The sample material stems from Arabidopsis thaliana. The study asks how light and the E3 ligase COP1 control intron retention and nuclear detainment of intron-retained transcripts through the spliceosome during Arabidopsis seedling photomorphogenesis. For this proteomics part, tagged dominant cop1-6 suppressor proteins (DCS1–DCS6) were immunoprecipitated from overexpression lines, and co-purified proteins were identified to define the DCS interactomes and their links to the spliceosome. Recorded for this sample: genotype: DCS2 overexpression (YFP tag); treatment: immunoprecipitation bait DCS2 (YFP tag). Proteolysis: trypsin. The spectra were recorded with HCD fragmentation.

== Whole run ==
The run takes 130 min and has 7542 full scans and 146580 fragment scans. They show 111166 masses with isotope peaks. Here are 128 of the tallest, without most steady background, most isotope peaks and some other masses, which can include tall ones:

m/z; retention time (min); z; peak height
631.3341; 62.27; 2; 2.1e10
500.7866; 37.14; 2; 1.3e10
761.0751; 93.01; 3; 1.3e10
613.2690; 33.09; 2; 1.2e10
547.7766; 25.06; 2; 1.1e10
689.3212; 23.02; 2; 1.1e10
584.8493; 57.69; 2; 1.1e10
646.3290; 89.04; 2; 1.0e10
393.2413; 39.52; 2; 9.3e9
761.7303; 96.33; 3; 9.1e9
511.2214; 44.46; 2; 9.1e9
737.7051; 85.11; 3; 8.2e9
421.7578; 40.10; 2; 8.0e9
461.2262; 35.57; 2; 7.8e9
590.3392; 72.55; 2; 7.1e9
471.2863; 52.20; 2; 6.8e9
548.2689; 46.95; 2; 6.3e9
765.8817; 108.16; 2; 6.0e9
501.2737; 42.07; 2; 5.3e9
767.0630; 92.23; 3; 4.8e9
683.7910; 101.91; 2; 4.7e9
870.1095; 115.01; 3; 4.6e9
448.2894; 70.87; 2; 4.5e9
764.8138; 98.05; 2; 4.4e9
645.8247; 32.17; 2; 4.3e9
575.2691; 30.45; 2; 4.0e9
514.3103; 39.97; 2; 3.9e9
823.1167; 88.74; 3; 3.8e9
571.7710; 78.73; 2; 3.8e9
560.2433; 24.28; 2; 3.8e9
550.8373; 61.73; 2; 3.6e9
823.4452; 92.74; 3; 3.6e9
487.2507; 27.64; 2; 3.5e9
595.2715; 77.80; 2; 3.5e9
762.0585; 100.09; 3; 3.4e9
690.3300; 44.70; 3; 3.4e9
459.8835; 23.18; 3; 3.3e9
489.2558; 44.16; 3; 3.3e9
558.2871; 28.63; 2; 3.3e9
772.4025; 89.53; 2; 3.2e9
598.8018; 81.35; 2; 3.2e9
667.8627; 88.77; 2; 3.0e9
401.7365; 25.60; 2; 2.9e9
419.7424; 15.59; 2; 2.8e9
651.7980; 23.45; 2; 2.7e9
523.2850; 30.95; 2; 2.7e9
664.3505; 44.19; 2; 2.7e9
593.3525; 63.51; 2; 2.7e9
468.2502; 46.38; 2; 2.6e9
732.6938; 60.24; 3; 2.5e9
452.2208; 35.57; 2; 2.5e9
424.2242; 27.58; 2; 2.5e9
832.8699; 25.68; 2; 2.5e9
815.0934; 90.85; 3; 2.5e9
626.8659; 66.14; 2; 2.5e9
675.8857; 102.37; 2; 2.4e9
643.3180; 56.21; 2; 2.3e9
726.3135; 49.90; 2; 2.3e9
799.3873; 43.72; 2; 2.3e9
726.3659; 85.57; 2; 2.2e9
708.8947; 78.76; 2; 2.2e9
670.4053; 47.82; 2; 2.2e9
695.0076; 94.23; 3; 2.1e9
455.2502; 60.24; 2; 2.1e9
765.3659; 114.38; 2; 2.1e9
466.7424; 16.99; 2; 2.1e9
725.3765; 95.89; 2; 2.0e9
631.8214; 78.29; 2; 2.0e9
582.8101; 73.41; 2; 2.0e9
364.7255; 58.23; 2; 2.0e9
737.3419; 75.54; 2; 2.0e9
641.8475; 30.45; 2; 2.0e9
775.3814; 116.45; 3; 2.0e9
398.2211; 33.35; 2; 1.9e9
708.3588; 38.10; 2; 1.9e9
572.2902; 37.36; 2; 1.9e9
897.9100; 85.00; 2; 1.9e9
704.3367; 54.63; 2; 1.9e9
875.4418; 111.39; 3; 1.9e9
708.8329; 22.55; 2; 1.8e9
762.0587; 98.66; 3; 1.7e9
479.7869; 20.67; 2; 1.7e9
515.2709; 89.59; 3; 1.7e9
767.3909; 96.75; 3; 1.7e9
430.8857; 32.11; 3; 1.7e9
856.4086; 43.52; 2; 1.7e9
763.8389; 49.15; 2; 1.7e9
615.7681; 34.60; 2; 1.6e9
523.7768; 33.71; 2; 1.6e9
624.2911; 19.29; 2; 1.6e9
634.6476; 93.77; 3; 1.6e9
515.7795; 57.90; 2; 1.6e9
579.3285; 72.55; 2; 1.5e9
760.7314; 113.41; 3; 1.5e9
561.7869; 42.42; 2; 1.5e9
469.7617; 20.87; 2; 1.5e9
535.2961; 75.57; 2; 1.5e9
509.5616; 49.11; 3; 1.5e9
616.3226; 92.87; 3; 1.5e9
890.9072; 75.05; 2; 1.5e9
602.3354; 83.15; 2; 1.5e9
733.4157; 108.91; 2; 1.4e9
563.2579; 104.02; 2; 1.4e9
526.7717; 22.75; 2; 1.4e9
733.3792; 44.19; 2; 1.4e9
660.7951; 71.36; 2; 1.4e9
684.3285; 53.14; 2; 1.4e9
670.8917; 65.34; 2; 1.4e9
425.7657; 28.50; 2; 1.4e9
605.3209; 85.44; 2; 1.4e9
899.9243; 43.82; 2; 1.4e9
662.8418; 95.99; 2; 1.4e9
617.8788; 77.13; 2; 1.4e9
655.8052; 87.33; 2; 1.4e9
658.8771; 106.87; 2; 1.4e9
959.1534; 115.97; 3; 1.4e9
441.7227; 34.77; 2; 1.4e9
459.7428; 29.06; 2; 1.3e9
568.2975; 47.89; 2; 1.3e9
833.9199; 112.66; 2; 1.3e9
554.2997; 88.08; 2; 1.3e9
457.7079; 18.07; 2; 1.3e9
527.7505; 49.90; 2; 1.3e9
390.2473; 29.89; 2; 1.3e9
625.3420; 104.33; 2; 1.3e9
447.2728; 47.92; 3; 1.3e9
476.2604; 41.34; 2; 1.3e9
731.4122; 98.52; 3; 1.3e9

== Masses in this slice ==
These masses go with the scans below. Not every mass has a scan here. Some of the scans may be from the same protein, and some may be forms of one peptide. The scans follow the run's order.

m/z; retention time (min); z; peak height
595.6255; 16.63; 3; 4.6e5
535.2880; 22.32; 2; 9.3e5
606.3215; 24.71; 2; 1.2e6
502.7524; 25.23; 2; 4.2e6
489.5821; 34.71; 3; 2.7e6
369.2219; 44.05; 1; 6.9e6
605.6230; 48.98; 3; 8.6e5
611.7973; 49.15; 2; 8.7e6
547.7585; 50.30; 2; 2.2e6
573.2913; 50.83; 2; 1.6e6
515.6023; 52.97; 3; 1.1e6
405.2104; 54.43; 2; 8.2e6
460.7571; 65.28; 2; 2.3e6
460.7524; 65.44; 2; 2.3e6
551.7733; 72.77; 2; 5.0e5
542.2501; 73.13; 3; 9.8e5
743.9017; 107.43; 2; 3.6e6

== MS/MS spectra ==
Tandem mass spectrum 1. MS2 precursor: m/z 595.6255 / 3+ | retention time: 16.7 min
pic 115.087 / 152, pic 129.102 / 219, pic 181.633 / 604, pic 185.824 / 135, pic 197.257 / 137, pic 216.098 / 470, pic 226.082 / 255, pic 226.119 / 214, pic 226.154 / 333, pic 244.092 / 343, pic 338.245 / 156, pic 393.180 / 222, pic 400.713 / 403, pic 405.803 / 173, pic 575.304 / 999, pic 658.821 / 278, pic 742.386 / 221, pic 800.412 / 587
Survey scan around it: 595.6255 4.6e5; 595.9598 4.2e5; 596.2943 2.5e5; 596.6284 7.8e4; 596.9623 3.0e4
Peptide call: NEPKPASSSSPQPTETK
Posterior probability: 0.90
From: hypothetical protein (AT9943_LOCUS17127, A0A5S9XY13)
Assigned peaks:
575.304 y5
800.412 y7
400.713 y7++
658.821 y13++
244.092 b2
129.102 y1-H2O
226.082 b2-H2O
226.119 b4-H2O++
216.098 a2
226.154 internal PK

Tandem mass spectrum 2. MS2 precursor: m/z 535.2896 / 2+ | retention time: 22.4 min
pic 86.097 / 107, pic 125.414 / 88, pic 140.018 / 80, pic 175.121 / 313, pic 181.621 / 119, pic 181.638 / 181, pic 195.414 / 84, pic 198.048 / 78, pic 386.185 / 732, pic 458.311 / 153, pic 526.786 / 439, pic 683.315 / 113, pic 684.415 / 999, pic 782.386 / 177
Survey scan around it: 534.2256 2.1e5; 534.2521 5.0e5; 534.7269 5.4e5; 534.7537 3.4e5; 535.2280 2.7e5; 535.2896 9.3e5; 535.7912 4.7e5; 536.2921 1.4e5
Peptide call: RNDPEAVIR
Posterior probability: 0.99
From: ATP-dependent zinc metalloprotease FTSH 4, mitochondrial (FTSH4, O80983)
Assigned peaks:
175.121 y1
458.311 y4
684.415 y6
386.185 b3
683.315 b6
782.386 b7
526.786 precursor-NH3++
86.097 immonium L/I

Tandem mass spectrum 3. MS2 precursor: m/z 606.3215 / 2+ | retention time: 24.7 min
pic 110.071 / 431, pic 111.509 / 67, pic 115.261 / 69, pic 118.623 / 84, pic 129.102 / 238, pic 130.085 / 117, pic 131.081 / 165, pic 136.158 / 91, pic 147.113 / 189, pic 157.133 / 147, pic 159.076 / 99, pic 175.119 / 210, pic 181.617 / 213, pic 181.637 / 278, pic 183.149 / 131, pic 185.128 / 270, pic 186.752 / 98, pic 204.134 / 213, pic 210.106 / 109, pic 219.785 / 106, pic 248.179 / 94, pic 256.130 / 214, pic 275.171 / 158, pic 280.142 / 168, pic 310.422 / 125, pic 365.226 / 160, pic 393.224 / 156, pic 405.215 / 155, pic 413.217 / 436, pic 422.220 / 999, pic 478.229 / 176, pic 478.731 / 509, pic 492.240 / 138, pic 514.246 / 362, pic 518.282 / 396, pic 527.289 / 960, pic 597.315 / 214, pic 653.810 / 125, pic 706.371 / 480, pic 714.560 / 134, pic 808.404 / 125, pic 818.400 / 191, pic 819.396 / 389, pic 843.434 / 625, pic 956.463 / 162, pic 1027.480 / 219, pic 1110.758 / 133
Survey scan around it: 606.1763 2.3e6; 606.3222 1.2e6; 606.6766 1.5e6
Peptide call: SAPIHTISTER
Posterior probability: 0.99
From: ATP-dependent zinc metalloprotease FTSH 4, mitochondrial (FTSH4, O80983)
Assigned peaks:
175.119 y1
405.215 y3
492.240 y4
706.371 y6
843.434 y7
422.220 y7++
527.289 y9++
159.076 b2
256.130 b3
413.217 y7-H2O++
518.282 y9-H2O++
131.081 a2
597.315 precursor-H2O++
110.071 immonium H

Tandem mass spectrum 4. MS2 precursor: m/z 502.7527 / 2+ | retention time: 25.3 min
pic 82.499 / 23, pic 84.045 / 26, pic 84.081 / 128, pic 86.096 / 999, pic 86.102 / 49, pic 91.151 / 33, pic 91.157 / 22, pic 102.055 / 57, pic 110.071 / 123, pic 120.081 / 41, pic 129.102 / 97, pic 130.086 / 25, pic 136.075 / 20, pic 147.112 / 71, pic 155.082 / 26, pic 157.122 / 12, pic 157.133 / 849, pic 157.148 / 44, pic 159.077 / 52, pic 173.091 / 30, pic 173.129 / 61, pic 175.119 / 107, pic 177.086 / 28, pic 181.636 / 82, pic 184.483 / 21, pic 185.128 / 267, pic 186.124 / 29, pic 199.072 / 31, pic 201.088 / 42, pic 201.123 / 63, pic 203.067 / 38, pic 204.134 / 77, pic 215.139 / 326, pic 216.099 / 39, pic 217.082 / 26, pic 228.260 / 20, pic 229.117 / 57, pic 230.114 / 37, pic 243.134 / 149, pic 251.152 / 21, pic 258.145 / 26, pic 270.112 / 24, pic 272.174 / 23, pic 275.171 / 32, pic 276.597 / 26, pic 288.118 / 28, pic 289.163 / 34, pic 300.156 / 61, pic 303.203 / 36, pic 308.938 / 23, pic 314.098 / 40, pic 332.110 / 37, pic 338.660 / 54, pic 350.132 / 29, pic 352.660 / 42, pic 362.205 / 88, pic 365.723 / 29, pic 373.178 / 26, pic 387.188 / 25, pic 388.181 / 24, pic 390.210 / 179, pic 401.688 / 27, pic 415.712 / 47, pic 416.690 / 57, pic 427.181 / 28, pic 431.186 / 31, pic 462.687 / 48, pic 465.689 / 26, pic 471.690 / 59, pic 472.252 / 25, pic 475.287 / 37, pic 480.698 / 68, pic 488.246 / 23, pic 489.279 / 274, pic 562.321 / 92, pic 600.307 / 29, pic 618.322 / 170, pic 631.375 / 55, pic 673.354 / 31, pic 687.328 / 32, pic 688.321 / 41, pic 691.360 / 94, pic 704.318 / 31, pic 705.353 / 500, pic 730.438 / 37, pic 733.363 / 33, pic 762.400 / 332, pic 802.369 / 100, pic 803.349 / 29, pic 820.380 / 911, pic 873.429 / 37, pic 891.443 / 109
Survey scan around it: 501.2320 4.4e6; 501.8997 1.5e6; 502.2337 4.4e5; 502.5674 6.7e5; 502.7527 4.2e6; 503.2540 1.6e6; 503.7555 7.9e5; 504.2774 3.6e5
Peptide call: ALDSEVTNR
Posterior probability: 0.99
From: DEAD-box ATP-dependent RNA helicase 22 (RH22, Q944S1)
Assigned peaks:
175.119 y1
289.163 y2
390.210 y3
489.279 y4
618.322 y5
705.353 y6
820.380 y7
185.128 b2
300.156 b3
387.188 b4
472.252 y4-NH3
600.307 y5-H2O
688.321 y6-NH3
802.369 y7-H2O
803.349 y7-NH3
401.688 y7-H2O++
157.133 a2
173.129 internal VT-CO
199.072 internal SE-H2O
201.123 internal VT
203.067 internal DS
216.099 internal TN
217.082 internal SE
229.117 internal LD
314.098 internal DSE-H2O
332.110 internal DSE
84.045 immonium E-H2O
86.096 immonium L/I
102.055 immonium E

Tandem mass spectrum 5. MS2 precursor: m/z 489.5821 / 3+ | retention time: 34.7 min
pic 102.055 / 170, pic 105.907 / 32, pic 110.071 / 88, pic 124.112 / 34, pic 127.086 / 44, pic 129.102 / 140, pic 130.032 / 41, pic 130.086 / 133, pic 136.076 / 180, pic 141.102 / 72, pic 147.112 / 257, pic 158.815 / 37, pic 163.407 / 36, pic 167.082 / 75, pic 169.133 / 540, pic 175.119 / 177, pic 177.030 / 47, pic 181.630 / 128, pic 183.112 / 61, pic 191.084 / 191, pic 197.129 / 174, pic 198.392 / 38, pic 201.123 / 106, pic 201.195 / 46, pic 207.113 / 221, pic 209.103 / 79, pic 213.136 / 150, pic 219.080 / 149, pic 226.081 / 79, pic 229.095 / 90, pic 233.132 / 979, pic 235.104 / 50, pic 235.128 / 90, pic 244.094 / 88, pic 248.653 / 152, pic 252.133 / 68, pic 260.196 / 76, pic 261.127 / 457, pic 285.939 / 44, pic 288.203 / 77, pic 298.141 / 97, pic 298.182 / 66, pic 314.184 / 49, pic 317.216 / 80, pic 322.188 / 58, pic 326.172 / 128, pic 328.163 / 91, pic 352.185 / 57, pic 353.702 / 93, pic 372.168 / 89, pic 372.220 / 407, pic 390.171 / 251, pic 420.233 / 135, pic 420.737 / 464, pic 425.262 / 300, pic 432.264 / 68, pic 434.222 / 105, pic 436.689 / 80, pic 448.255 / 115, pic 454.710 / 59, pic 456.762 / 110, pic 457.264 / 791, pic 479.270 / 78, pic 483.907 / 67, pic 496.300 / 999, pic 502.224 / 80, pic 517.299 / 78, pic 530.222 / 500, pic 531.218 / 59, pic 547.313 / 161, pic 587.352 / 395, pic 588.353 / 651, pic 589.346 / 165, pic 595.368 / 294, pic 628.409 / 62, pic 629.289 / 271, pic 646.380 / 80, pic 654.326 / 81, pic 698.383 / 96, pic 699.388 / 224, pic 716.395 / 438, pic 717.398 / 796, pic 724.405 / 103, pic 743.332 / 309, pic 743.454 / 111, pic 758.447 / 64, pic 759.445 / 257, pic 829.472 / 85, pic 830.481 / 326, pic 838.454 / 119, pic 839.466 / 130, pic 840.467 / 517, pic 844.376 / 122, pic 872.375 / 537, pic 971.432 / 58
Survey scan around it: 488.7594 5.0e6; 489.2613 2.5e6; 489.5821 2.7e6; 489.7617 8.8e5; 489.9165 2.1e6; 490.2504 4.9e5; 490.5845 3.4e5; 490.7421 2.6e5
Peptide call: DREEVNEVAHLR
Posterior probability: 0.99
From: ATP-dependent zinc metalloprotease FTSH 4, mitochondrial (FTSH4, O80983)
Assigned peaks:
175.119 y1
288.203 y2
425.262 y3
213.136 y3++
496.300 y4
248.653 y4++
595.368 y5
724.405 y6
838.454 y7
530.222 b4
629.289 b5
743.332 b6
372.168 b6++
872.375 b7
436.689 b7++
971.432 b8
479.270 y4-NH3
353.702 y6-H2O++
502.224 a4
844.376 a7
483.907 precursor-NH3+++
322.188 internal AHL
102.055 immonium E
110.071 immonium H

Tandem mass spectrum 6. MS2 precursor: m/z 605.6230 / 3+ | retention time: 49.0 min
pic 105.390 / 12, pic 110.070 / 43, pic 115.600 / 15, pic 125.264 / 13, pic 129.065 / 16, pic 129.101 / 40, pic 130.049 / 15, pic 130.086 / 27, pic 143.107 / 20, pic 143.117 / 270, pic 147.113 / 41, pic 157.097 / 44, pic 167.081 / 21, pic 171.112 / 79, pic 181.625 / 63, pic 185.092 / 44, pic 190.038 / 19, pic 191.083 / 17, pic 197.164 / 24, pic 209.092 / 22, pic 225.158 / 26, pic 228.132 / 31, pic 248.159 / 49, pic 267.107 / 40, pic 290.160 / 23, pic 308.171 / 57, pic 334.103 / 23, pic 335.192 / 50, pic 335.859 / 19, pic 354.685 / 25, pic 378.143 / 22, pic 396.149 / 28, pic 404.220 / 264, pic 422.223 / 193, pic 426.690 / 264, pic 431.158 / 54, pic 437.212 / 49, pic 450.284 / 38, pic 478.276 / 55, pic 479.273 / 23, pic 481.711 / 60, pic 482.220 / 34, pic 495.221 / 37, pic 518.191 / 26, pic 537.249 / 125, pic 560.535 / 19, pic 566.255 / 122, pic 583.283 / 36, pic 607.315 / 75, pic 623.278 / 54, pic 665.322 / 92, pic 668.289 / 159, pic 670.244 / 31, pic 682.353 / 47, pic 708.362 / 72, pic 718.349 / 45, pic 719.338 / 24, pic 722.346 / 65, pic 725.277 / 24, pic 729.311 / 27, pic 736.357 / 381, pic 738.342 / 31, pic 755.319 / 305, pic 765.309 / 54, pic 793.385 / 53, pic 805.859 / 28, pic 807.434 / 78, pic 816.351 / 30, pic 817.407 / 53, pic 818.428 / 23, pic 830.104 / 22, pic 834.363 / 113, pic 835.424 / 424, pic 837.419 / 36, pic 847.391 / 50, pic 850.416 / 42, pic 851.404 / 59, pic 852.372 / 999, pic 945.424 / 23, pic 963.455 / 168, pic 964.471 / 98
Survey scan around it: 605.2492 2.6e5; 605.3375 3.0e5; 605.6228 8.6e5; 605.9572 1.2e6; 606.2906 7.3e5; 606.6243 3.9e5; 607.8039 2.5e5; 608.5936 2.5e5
Peptide call: GLGLHEEVQPSMDSSTK
Posterior probability: 0.99
From: ATP-dependent zinc metalloprotease FTSH 4, mitochondrial (FTSH4, O80983)
Assigned peaks:
147.113 y1
248.159 y2
335.192 y3
422.223 y4
537.249 y5
668.289 y6
755.319 y7
852.372 y8
426.690 y8++
171.112 b2
228.132 b3
478.276 b5
607.315 b6
736.357 b7
835.424 b8
129.101 y1-H2O
130.086 y1-NH3
834.363 y8-H2O
481.711 y9-H2O++
729.311 y13-NH3++
718.349 b7-H2O
817.407 b8-H2O
143.117 a2
450.284 a5
708.362 a7
807.434 a8
157.097 internal PS-CO
167.081 internal PS-H2O
185.092 internal PS
267.107 internal HE
308.171 internal GLH
334.103 internal SMD
396.149 internal HEE
431.158 internal PSMD
437.212 internal GLHE
495.221 internal HEEV
518.191 internal PSMDS
110.070 immonium H

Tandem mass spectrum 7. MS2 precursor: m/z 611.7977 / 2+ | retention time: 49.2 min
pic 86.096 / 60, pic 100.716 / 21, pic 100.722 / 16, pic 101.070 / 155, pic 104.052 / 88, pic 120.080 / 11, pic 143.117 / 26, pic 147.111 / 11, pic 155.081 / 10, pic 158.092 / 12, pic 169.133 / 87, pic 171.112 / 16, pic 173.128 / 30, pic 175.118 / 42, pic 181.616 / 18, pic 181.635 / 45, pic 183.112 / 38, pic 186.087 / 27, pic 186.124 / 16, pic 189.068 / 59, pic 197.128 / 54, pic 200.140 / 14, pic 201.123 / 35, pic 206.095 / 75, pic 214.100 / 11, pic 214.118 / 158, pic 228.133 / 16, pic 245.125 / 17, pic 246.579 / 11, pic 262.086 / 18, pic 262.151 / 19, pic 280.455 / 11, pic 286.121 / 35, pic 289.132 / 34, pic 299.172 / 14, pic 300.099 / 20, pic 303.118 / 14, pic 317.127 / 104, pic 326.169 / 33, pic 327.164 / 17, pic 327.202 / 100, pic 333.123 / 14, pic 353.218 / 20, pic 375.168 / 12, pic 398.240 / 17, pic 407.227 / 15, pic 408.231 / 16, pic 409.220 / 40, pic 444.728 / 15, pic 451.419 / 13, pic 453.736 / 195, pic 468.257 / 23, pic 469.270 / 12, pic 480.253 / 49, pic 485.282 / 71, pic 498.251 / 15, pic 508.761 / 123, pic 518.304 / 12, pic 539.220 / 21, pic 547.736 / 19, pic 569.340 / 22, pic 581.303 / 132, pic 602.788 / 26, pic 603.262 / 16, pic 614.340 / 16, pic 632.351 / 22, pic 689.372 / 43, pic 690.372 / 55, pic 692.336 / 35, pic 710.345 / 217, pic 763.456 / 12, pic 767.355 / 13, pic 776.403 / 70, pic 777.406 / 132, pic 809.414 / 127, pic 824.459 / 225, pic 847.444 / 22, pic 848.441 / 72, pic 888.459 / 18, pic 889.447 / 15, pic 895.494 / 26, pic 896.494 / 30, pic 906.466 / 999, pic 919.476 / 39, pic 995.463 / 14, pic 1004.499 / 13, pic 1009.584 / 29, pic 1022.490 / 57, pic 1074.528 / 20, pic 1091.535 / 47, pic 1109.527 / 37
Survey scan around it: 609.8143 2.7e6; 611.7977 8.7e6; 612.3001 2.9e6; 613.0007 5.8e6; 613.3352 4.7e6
Peptide call: MGQPVETAFSR
Posterior probability: 0.99
From: DEAD-box ATP-dependent RNA helicase 22 (RH22, Q944S1)
Assigned peaks:
175.118 y1
262.151 y2
409.220 y3
480.253 y4
581.303 y5
710.345 y6
809.414 y7
906.466 y8
453.736 y8++
189.068 b2
317.127 b3
158.092 y1-NH3
245.125 y2-NH3
692.336 y6-H2O
888.459 y8-H2O
889.447 y8-NH3
444.728 y8-H2O++
508.761 y9-H2O++
1074.528 y10-NH3
300.099 b3-NH3
289.132 a3
602.788 precursor-H2O++
169.133 internal PV-CO
186.087 internal GQ
197.128 internal PV
326.169 internal PVE
498.251 internal PVETA
101.070 immonium Q
104.052 immonium M
120.080 immonium F

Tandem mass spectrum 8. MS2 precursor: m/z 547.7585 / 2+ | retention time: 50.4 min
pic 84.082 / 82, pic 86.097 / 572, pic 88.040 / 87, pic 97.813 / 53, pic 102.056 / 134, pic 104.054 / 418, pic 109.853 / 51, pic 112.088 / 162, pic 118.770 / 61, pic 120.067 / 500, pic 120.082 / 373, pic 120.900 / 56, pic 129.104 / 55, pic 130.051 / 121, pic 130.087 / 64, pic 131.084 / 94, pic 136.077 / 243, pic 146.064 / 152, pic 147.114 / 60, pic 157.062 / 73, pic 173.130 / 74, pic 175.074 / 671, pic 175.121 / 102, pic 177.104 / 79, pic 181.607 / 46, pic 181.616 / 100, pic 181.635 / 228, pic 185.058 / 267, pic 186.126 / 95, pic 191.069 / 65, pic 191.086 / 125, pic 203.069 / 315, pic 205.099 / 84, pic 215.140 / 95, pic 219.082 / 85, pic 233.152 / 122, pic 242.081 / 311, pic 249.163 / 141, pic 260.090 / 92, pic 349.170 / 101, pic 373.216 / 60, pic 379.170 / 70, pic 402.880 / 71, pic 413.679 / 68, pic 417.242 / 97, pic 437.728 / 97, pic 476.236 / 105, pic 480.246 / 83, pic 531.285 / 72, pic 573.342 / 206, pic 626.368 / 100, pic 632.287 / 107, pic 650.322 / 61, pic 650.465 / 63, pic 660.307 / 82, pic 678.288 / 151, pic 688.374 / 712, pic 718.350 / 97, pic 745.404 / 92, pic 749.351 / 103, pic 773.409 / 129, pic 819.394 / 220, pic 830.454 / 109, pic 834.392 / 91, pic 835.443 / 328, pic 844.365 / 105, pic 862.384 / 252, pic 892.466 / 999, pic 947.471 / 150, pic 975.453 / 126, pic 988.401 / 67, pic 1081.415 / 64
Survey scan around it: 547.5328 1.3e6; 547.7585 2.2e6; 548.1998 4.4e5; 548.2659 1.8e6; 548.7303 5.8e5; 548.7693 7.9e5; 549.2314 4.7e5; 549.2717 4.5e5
Peptide call: DSGFDRPSLT
Posterior probability: 0.99
From: DEAD-box ATP-dependent RNA helicase 22 (RH22, Q944S1)
Assigned peaks:
120.067 y1
233.152 y2
417.242 y4
573.342 y5
688.374 y6
835.443 y7
892.466 y8
203.069 b2
260.090 b3
678.288 b6
862.384 b8
975.453 b9
102.056 y1-H2O
215.140 y2-H2O
437.728 y8-H2O++
185.058 b2-H2O
242.081 b3-H2O
379.170 b7-H2O++
844.365 b8-H2O
88.040 a1
175.074 a2
947.471 a9
177.104 internal GF-CO
205.099 internal GF
86.097 immonium L/I
112.088 immonium R-NH3
120.082 immonium F

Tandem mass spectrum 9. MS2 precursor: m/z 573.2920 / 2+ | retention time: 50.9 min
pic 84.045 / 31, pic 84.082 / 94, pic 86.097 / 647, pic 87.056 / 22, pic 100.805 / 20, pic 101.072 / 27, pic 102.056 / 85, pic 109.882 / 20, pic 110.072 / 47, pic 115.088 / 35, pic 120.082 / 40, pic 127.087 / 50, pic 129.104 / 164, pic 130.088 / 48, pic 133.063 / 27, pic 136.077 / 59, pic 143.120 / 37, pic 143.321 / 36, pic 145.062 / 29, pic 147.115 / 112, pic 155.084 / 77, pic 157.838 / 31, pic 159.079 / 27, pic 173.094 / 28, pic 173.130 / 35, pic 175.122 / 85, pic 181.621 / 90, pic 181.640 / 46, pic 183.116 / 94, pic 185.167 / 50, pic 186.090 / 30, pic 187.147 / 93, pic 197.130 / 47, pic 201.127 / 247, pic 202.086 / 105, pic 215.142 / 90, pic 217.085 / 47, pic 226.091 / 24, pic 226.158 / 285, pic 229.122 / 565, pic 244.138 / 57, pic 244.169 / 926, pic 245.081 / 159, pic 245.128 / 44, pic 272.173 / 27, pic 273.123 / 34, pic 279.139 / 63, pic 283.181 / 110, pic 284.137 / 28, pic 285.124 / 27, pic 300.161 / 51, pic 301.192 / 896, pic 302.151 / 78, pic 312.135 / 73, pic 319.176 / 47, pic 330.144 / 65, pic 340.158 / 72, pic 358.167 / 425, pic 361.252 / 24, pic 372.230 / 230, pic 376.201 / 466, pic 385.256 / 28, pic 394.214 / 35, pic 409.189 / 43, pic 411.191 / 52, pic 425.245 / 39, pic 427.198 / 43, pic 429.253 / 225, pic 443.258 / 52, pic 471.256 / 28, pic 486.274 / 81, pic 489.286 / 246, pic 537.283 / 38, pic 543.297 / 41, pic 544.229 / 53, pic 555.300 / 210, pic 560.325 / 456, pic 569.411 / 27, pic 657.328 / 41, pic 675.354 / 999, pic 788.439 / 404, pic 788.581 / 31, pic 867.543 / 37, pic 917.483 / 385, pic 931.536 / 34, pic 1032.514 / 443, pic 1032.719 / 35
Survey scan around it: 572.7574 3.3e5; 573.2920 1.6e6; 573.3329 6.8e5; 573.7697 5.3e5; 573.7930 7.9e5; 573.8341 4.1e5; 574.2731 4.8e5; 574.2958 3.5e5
Peptide call: IDEIDAIGGSR
Posterior probability: 0.99
From: ATP-dependent zinc metalloprotease FTSH 4, mitochondrial (FTSH4, O80983)
Assigned peaks:
175.122 y1
319.176 y3
376.201 y4
489.286 y5
560.325 y6
675.354 y7
788.439 y8
917.483 y9
1032.514 y10
229.122 b2
358.167 b3
471.256 b4
245.128 y2-NH3
302.151 y3-NH3
543.297 y6-NH3
340.158 b3-H2O
201.127 a2
443.258 a4
145.062 internal GS
202.086 internal GGS
217.085 internal DE-CO
245.081 internal DE
300.161 internal IDA
84.045 immonium E-H2O
86.097 immonium L/I
102.056 immonium E

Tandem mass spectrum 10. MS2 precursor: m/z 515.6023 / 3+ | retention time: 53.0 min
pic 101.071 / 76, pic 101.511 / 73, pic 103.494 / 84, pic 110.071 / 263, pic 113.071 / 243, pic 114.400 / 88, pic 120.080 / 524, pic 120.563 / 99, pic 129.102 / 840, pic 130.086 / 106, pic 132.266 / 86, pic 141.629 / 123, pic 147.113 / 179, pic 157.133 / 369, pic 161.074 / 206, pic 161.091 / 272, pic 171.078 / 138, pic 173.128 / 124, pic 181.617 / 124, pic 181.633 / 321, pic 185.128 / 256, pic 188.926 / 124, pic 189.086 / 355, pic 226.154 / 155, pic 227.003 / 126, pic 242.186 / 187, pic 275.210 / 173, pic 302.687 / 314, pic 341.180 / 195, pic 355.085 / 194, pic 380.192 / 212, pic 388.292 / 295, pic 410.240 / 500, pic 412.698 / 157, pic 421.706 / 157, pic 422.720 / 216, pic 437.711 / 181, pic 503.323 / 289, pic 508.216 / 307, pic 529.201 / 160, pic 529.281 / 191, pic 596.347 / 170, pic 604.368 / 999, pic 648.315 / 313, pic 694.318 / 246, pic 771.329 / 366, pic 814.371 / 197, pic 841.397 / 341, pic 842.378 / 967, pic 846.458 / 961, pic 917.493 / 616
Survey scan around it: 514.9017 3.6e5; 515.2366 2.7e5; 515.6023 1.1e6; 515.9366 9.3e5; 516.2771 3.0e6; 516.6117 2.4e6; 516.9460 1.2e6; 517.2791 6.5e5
Peptide call: LEHFEDAVTDLKK
Posterior probability: 0.99
From: hypothetical protein (AT9943_LOCUS17127, A0A5S9XY13)
Assigned peaks:
147.113 y1
275.210 y2
388.292 y3
503.323 y4
604.368 y5
302.687 y5++
380.192 b3
771.329 b6
842.378 b7
129.102 y1-H2O
130.086 y1-NH3
814.371 a7
110.071 immonium H
120.080 immonium F

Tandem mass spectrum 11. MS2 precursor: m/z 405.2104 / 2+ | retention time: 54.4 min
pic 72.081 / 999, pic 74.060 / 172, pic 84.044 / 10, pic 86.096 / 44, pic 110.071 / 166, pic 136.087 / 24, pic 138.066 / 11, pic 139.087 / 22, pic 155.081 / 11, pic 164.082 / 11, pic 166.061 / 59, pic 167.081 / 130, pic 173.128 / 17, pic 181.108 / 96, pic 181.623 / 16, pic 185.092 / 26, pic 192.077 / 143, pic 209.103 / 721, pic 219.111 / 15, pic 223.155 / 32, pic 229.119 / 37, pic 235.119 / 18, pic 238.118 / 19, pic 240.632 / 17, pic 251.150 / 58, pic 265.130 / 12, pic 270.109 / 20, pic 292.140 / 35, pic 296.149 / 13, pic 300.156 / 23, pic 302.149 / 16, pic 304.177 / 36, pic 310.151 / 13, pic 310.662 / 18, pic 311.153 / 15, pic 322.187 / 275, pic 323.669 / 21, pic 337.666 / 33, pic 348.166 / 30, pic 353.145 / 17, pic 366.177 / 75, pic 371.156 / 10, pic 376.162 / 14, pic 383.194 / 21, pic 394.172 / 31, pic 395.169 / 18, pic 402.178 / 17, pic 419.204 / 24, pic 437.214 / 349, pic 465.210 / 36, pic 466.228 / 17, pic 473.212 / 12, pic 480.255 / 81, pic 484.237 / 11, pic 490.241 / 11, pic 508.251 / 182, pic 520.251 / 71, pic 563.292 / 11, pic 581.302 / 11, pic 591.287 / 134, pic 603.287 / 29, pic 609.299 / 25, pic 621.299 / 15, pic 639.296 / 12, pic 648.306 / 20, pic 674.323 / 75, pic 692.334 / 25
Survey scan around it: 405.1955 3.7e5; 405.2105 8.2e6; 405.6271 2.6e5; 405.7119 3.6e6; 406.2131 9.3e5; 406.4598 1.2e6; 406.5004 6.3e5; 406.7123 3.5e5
Peptide call: no peptide assigned

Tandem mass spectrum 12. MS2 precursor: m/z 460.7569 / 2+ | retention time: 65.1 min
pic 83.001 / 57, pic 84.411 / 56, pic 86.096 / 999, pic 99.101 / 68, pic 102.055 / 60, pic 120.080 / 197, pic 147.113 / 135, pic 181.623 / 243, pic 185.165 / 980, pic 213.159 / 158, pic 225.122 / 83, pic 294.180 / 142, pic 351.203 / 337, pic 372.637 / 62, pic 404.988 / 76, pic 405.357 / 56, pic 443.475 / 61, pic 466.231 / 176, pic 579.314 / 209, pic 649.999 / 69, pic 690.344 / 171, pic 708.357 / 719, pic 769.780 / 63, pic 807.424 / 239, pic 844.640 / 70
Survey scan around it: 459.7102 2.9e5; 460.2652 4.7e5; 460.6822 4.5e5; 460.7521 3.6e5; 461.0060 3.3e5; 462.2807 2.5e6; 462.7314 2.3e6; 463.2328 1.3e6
Peptide call: LVELDGFK
Posterior probability: 0.99
From: ATP-dependent zinc metalloprotease FTSH 4, mitochondrial (FTSH4, O80983)
Assigned peaks:
147.113 y1
294.180 y2
351.203 y3
466.231 y4
579.314 y5
708.357 y6
807.424 y7
213.159 b2
690.344 y6-H2O
185.165 a2
86.096 immonium L/I
102.055 immonium E
120.080 immonium F

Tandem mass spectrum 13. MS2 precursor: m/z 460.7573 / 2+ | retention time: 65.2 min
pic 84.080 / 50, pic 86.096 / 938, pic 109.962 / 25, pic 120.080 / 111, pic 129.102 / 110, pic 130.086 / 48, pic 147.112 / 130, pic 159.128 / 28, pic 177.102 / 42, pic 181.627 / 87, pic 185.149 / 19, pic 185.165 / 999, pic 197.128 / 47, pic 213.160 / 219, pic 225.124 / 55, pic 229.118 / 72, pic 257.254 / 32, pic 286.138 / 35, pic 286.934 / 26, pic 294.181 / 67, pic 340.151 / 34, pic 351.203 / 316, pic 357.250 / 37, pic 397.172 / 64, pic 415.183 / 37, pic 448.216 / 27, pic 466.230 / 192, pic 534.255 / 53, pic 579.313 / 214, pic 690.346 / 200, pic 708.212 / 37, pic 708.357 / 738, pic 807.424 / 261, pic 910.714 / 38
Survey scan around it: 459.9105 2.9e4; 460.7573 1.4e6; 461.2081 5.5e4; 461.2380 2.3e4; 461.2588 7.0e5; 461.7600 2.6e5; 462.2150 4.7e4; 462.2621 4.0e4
Same precursor as scan 12 and at about the same time. Shared peaks include that scan's b2, y1, y2, y3, y4, y5, y6 and y7.
Peptide call: LVELDGFK
Posterior probability: 0.99
From: ATP-dependent zinc metalloprotease FTSH 4, mitochondrial (FTSH4, O80983)
Assigned peaks:
147.112 y1
294.181 y2
351.203 y3
466.230 y4
579.313 y5
708.357 y6
807.424 y7
213.160 b2
129.102 y1-H2O
130.086 y1-NH3
448.216 y4-H2O
690.346 y6-H2O
185.165 a2
229.118 internal VE
286.138 internal LDG
415.183 internal ELDG
84.080 immonium K-NH3
86.096 immonium L/I
120.080 immonium F

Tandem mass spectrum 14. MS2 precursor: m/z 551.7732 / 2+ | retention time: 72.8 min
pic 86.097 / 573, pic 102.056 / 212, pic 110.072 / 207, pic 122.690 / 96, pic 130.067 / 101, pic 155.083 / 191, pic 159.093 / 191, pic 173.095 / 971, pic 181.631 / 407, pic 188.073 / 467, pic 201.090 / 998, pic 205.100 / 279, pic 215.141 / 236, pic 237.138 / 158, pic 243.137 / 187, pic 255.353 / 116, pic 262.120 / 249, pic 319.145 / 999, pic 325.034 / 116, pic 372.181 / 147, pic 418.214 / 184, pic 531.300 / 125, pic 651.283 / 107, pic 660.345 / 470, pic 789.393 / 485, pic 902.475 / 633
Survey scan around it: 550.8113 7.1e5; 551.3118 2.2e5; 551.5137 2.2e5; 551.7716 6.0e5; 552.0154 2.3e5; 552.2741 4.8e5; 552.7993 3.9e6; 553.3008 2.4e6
Peptide call: AELEEIVHY
Posterior probability: 0.99
From: ATP-dependent zinc metalloprotease FTSH 4, mitochondrial (FTSH4, O80983)
Assigned peaks:
319.145 y2
418.214 y3
531.300 y4
660.345 y5
789.393 y6
902.475 y7
201.090 b2
173.095 a2
215.141 internal EL-CO
237.138 internal VH
243.137 internal EL
372.181 internal ELE
86.097 immonium L/I
102.056 immonium E
110.072 immonium H

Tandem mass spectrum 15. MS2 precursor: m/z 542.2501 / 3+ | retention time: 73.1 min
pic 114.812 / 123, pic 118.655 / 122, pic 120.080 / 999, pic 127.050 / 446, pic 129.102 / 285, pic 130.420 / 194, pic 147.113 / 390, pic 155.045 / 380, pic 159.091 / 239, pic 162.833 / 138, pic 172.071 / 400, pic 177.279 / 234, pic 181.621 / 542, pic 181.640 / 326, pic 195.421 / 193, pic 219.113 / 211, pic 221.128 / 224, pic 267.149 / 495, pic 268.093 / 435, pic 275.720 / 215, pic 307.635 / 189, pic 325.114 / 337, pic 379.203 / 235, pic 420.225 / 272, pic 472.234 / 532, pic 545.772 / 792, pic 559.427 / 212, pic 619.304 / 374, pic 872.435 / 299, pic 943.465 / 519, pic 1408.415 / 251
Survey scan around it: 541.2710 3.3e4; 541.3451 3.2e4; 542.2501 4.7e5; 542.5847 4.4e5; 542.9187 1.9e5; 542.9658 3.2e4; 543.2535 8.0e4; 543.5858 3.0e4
Peptide call: GNDTFFADHTVSWK
Posterior probability: 0.99
From: DEAD-box ATP-dependent RNA helicase 22 (RH22, Q944S1)
Assigned peaks:
147.113 y1
420.225 y3
379.203 y6++
872.435 y7
943.465 y8
472.234 y8++
545.772 y9++
619.304 y10++
172.071 b2
129.102 y1-H2O
155.045 b2-NH3
219.113 internal FA
120.080 immonium F
159.091 immonium W

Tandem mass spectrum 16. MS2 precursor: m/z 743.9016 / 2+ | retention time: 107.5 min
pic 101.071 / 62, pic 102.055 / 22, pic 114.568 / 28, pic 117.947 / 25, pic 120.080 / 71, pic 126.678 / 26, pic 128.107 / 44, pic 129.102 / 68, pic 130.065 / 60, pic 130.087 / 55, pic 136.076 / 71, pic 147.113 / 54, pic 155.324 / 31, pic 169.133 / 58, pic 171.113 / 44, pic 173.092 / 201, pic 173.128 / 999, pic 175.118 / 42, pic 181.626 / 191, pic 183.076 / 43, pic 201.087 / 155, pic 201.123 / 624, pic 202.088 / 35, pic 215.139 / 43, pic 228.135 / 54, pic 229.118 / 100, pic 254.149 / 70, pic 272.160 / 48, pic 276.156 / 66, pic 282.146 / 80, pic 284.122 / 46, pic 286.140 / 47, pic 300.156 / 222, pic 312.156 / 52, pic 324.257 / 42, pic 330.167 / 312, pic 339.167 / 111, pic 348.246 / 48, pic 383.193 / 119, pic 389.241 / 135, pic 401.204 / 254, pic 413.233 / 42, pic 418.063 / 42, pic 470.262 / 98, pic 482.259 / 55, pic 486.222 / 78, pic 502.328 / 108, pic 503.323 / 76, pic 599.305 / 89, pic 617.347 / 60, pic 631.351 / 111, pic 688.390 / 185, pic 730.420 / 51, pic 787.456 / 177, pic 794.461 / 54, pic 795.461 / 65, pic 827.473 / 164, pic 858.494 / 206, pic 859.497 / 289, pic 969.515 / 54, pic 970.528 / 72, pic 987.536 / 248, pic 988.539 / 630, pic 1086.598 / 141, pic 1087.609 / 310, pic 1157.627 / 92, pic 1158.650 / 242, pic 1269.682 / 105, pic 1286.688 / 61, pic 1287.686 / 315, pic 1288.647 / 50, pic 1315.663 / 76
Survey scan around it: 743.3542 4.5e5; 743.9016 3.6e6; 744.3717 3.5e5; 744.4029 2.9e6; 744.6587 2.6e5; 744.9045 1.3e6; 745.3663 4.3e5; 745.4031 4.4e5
Peptide call: TVEAVEAVADILEK
Posterior probability: 0.99
From: DEAD-box ATP-dependent RNA helicase 22 (RH22, Q944S1)
Assigned peaks:
147.113 y1
276.156 y2
389.241 y3
502.328 y4
617.347 y5
688.390 y6
787.456 y7
858.494 y8
987.536 y9
1086.598 y10
1286.688 y12
201.123 b2
330.167 b3
401.204 b4
129.102 y1-H2O
130.087 y1-NH3
312.156 b3-H2O
383.193 b4-H2O
482.259 b5-H2O
173.128 a2
171.113 internal AV
173.092 internal EA-CO
183.076 internal EA-H2O
201.087 internal EA
229.118 internal VE
282.146 internal VEA-H2O
286.140 internal VAD
300.156 internal VEA
102.055 immonium E
202.088 internal EA isotope

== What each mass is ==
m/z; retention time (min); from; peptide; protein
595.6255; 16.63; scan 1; NEPKPASSSSPQPTETK; hypothetical protein (A0A5S9XY13)
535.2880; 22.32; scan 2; RNDPEAVIR; FTSH4
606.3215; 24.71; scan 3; SAPIHTISTER; FTSH4
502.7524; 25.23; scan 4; ALDSEVTNR; RH22
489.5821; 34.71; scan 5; DREEVNEVAHLR; FTSH4
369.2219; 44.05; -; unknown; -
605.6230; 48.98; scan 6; GLGLHEEVQPSMDSSTK; FTSH4
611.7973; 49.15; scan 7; MGQPVETAFSR; RH22
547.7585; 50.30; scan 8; DSGFDRPSLT; RH22
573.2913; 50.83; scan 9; IDEIDAIGGSR; FTSH4
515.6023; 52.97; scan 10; LEHFEDAVTDLKK; hypothetical protein (A0A5S9XY13)
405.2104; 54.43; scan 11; unknown; -
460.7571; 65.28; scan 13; LVELDGFK; FTSH4
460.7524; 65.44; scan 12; LVELDGFK; FTSH4
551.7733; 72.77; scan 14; AELEEIVHY; FTSH4
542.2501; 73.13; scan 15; GNDTFFADHTVSWK; RH22
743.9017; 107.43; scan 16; TVEAVEAVADILEK; RH22

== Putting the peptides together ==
- Scans 1 and 10: 2 peptides of hypothetical protein (AT9943_LOCUS17127, A0A5S9XY13). These scans cover residues 17-33 and 193-205 of its 277 residues.
- Scans 2, 3, 5, 6, 9, 12, 13 and 14: 7 peptides of ATP-dependent zinc metalloprotease FTSH 4, mitochondrial (FTSH4, O80983). These scans cover residues 66-77, 82-90, 163-173, 209-225, 237-245, 325-335 and 351-358 of its 717 residues.
- Scans 4, 7, 8, 15 and 16: 5 peptides of DEAD-box ATP-dependent RNA helicase 22 (RH22, Q944S1). These scans cover residues 70-83, 97-106, 146-154, 433-446 and 544-554 of its 581 residues.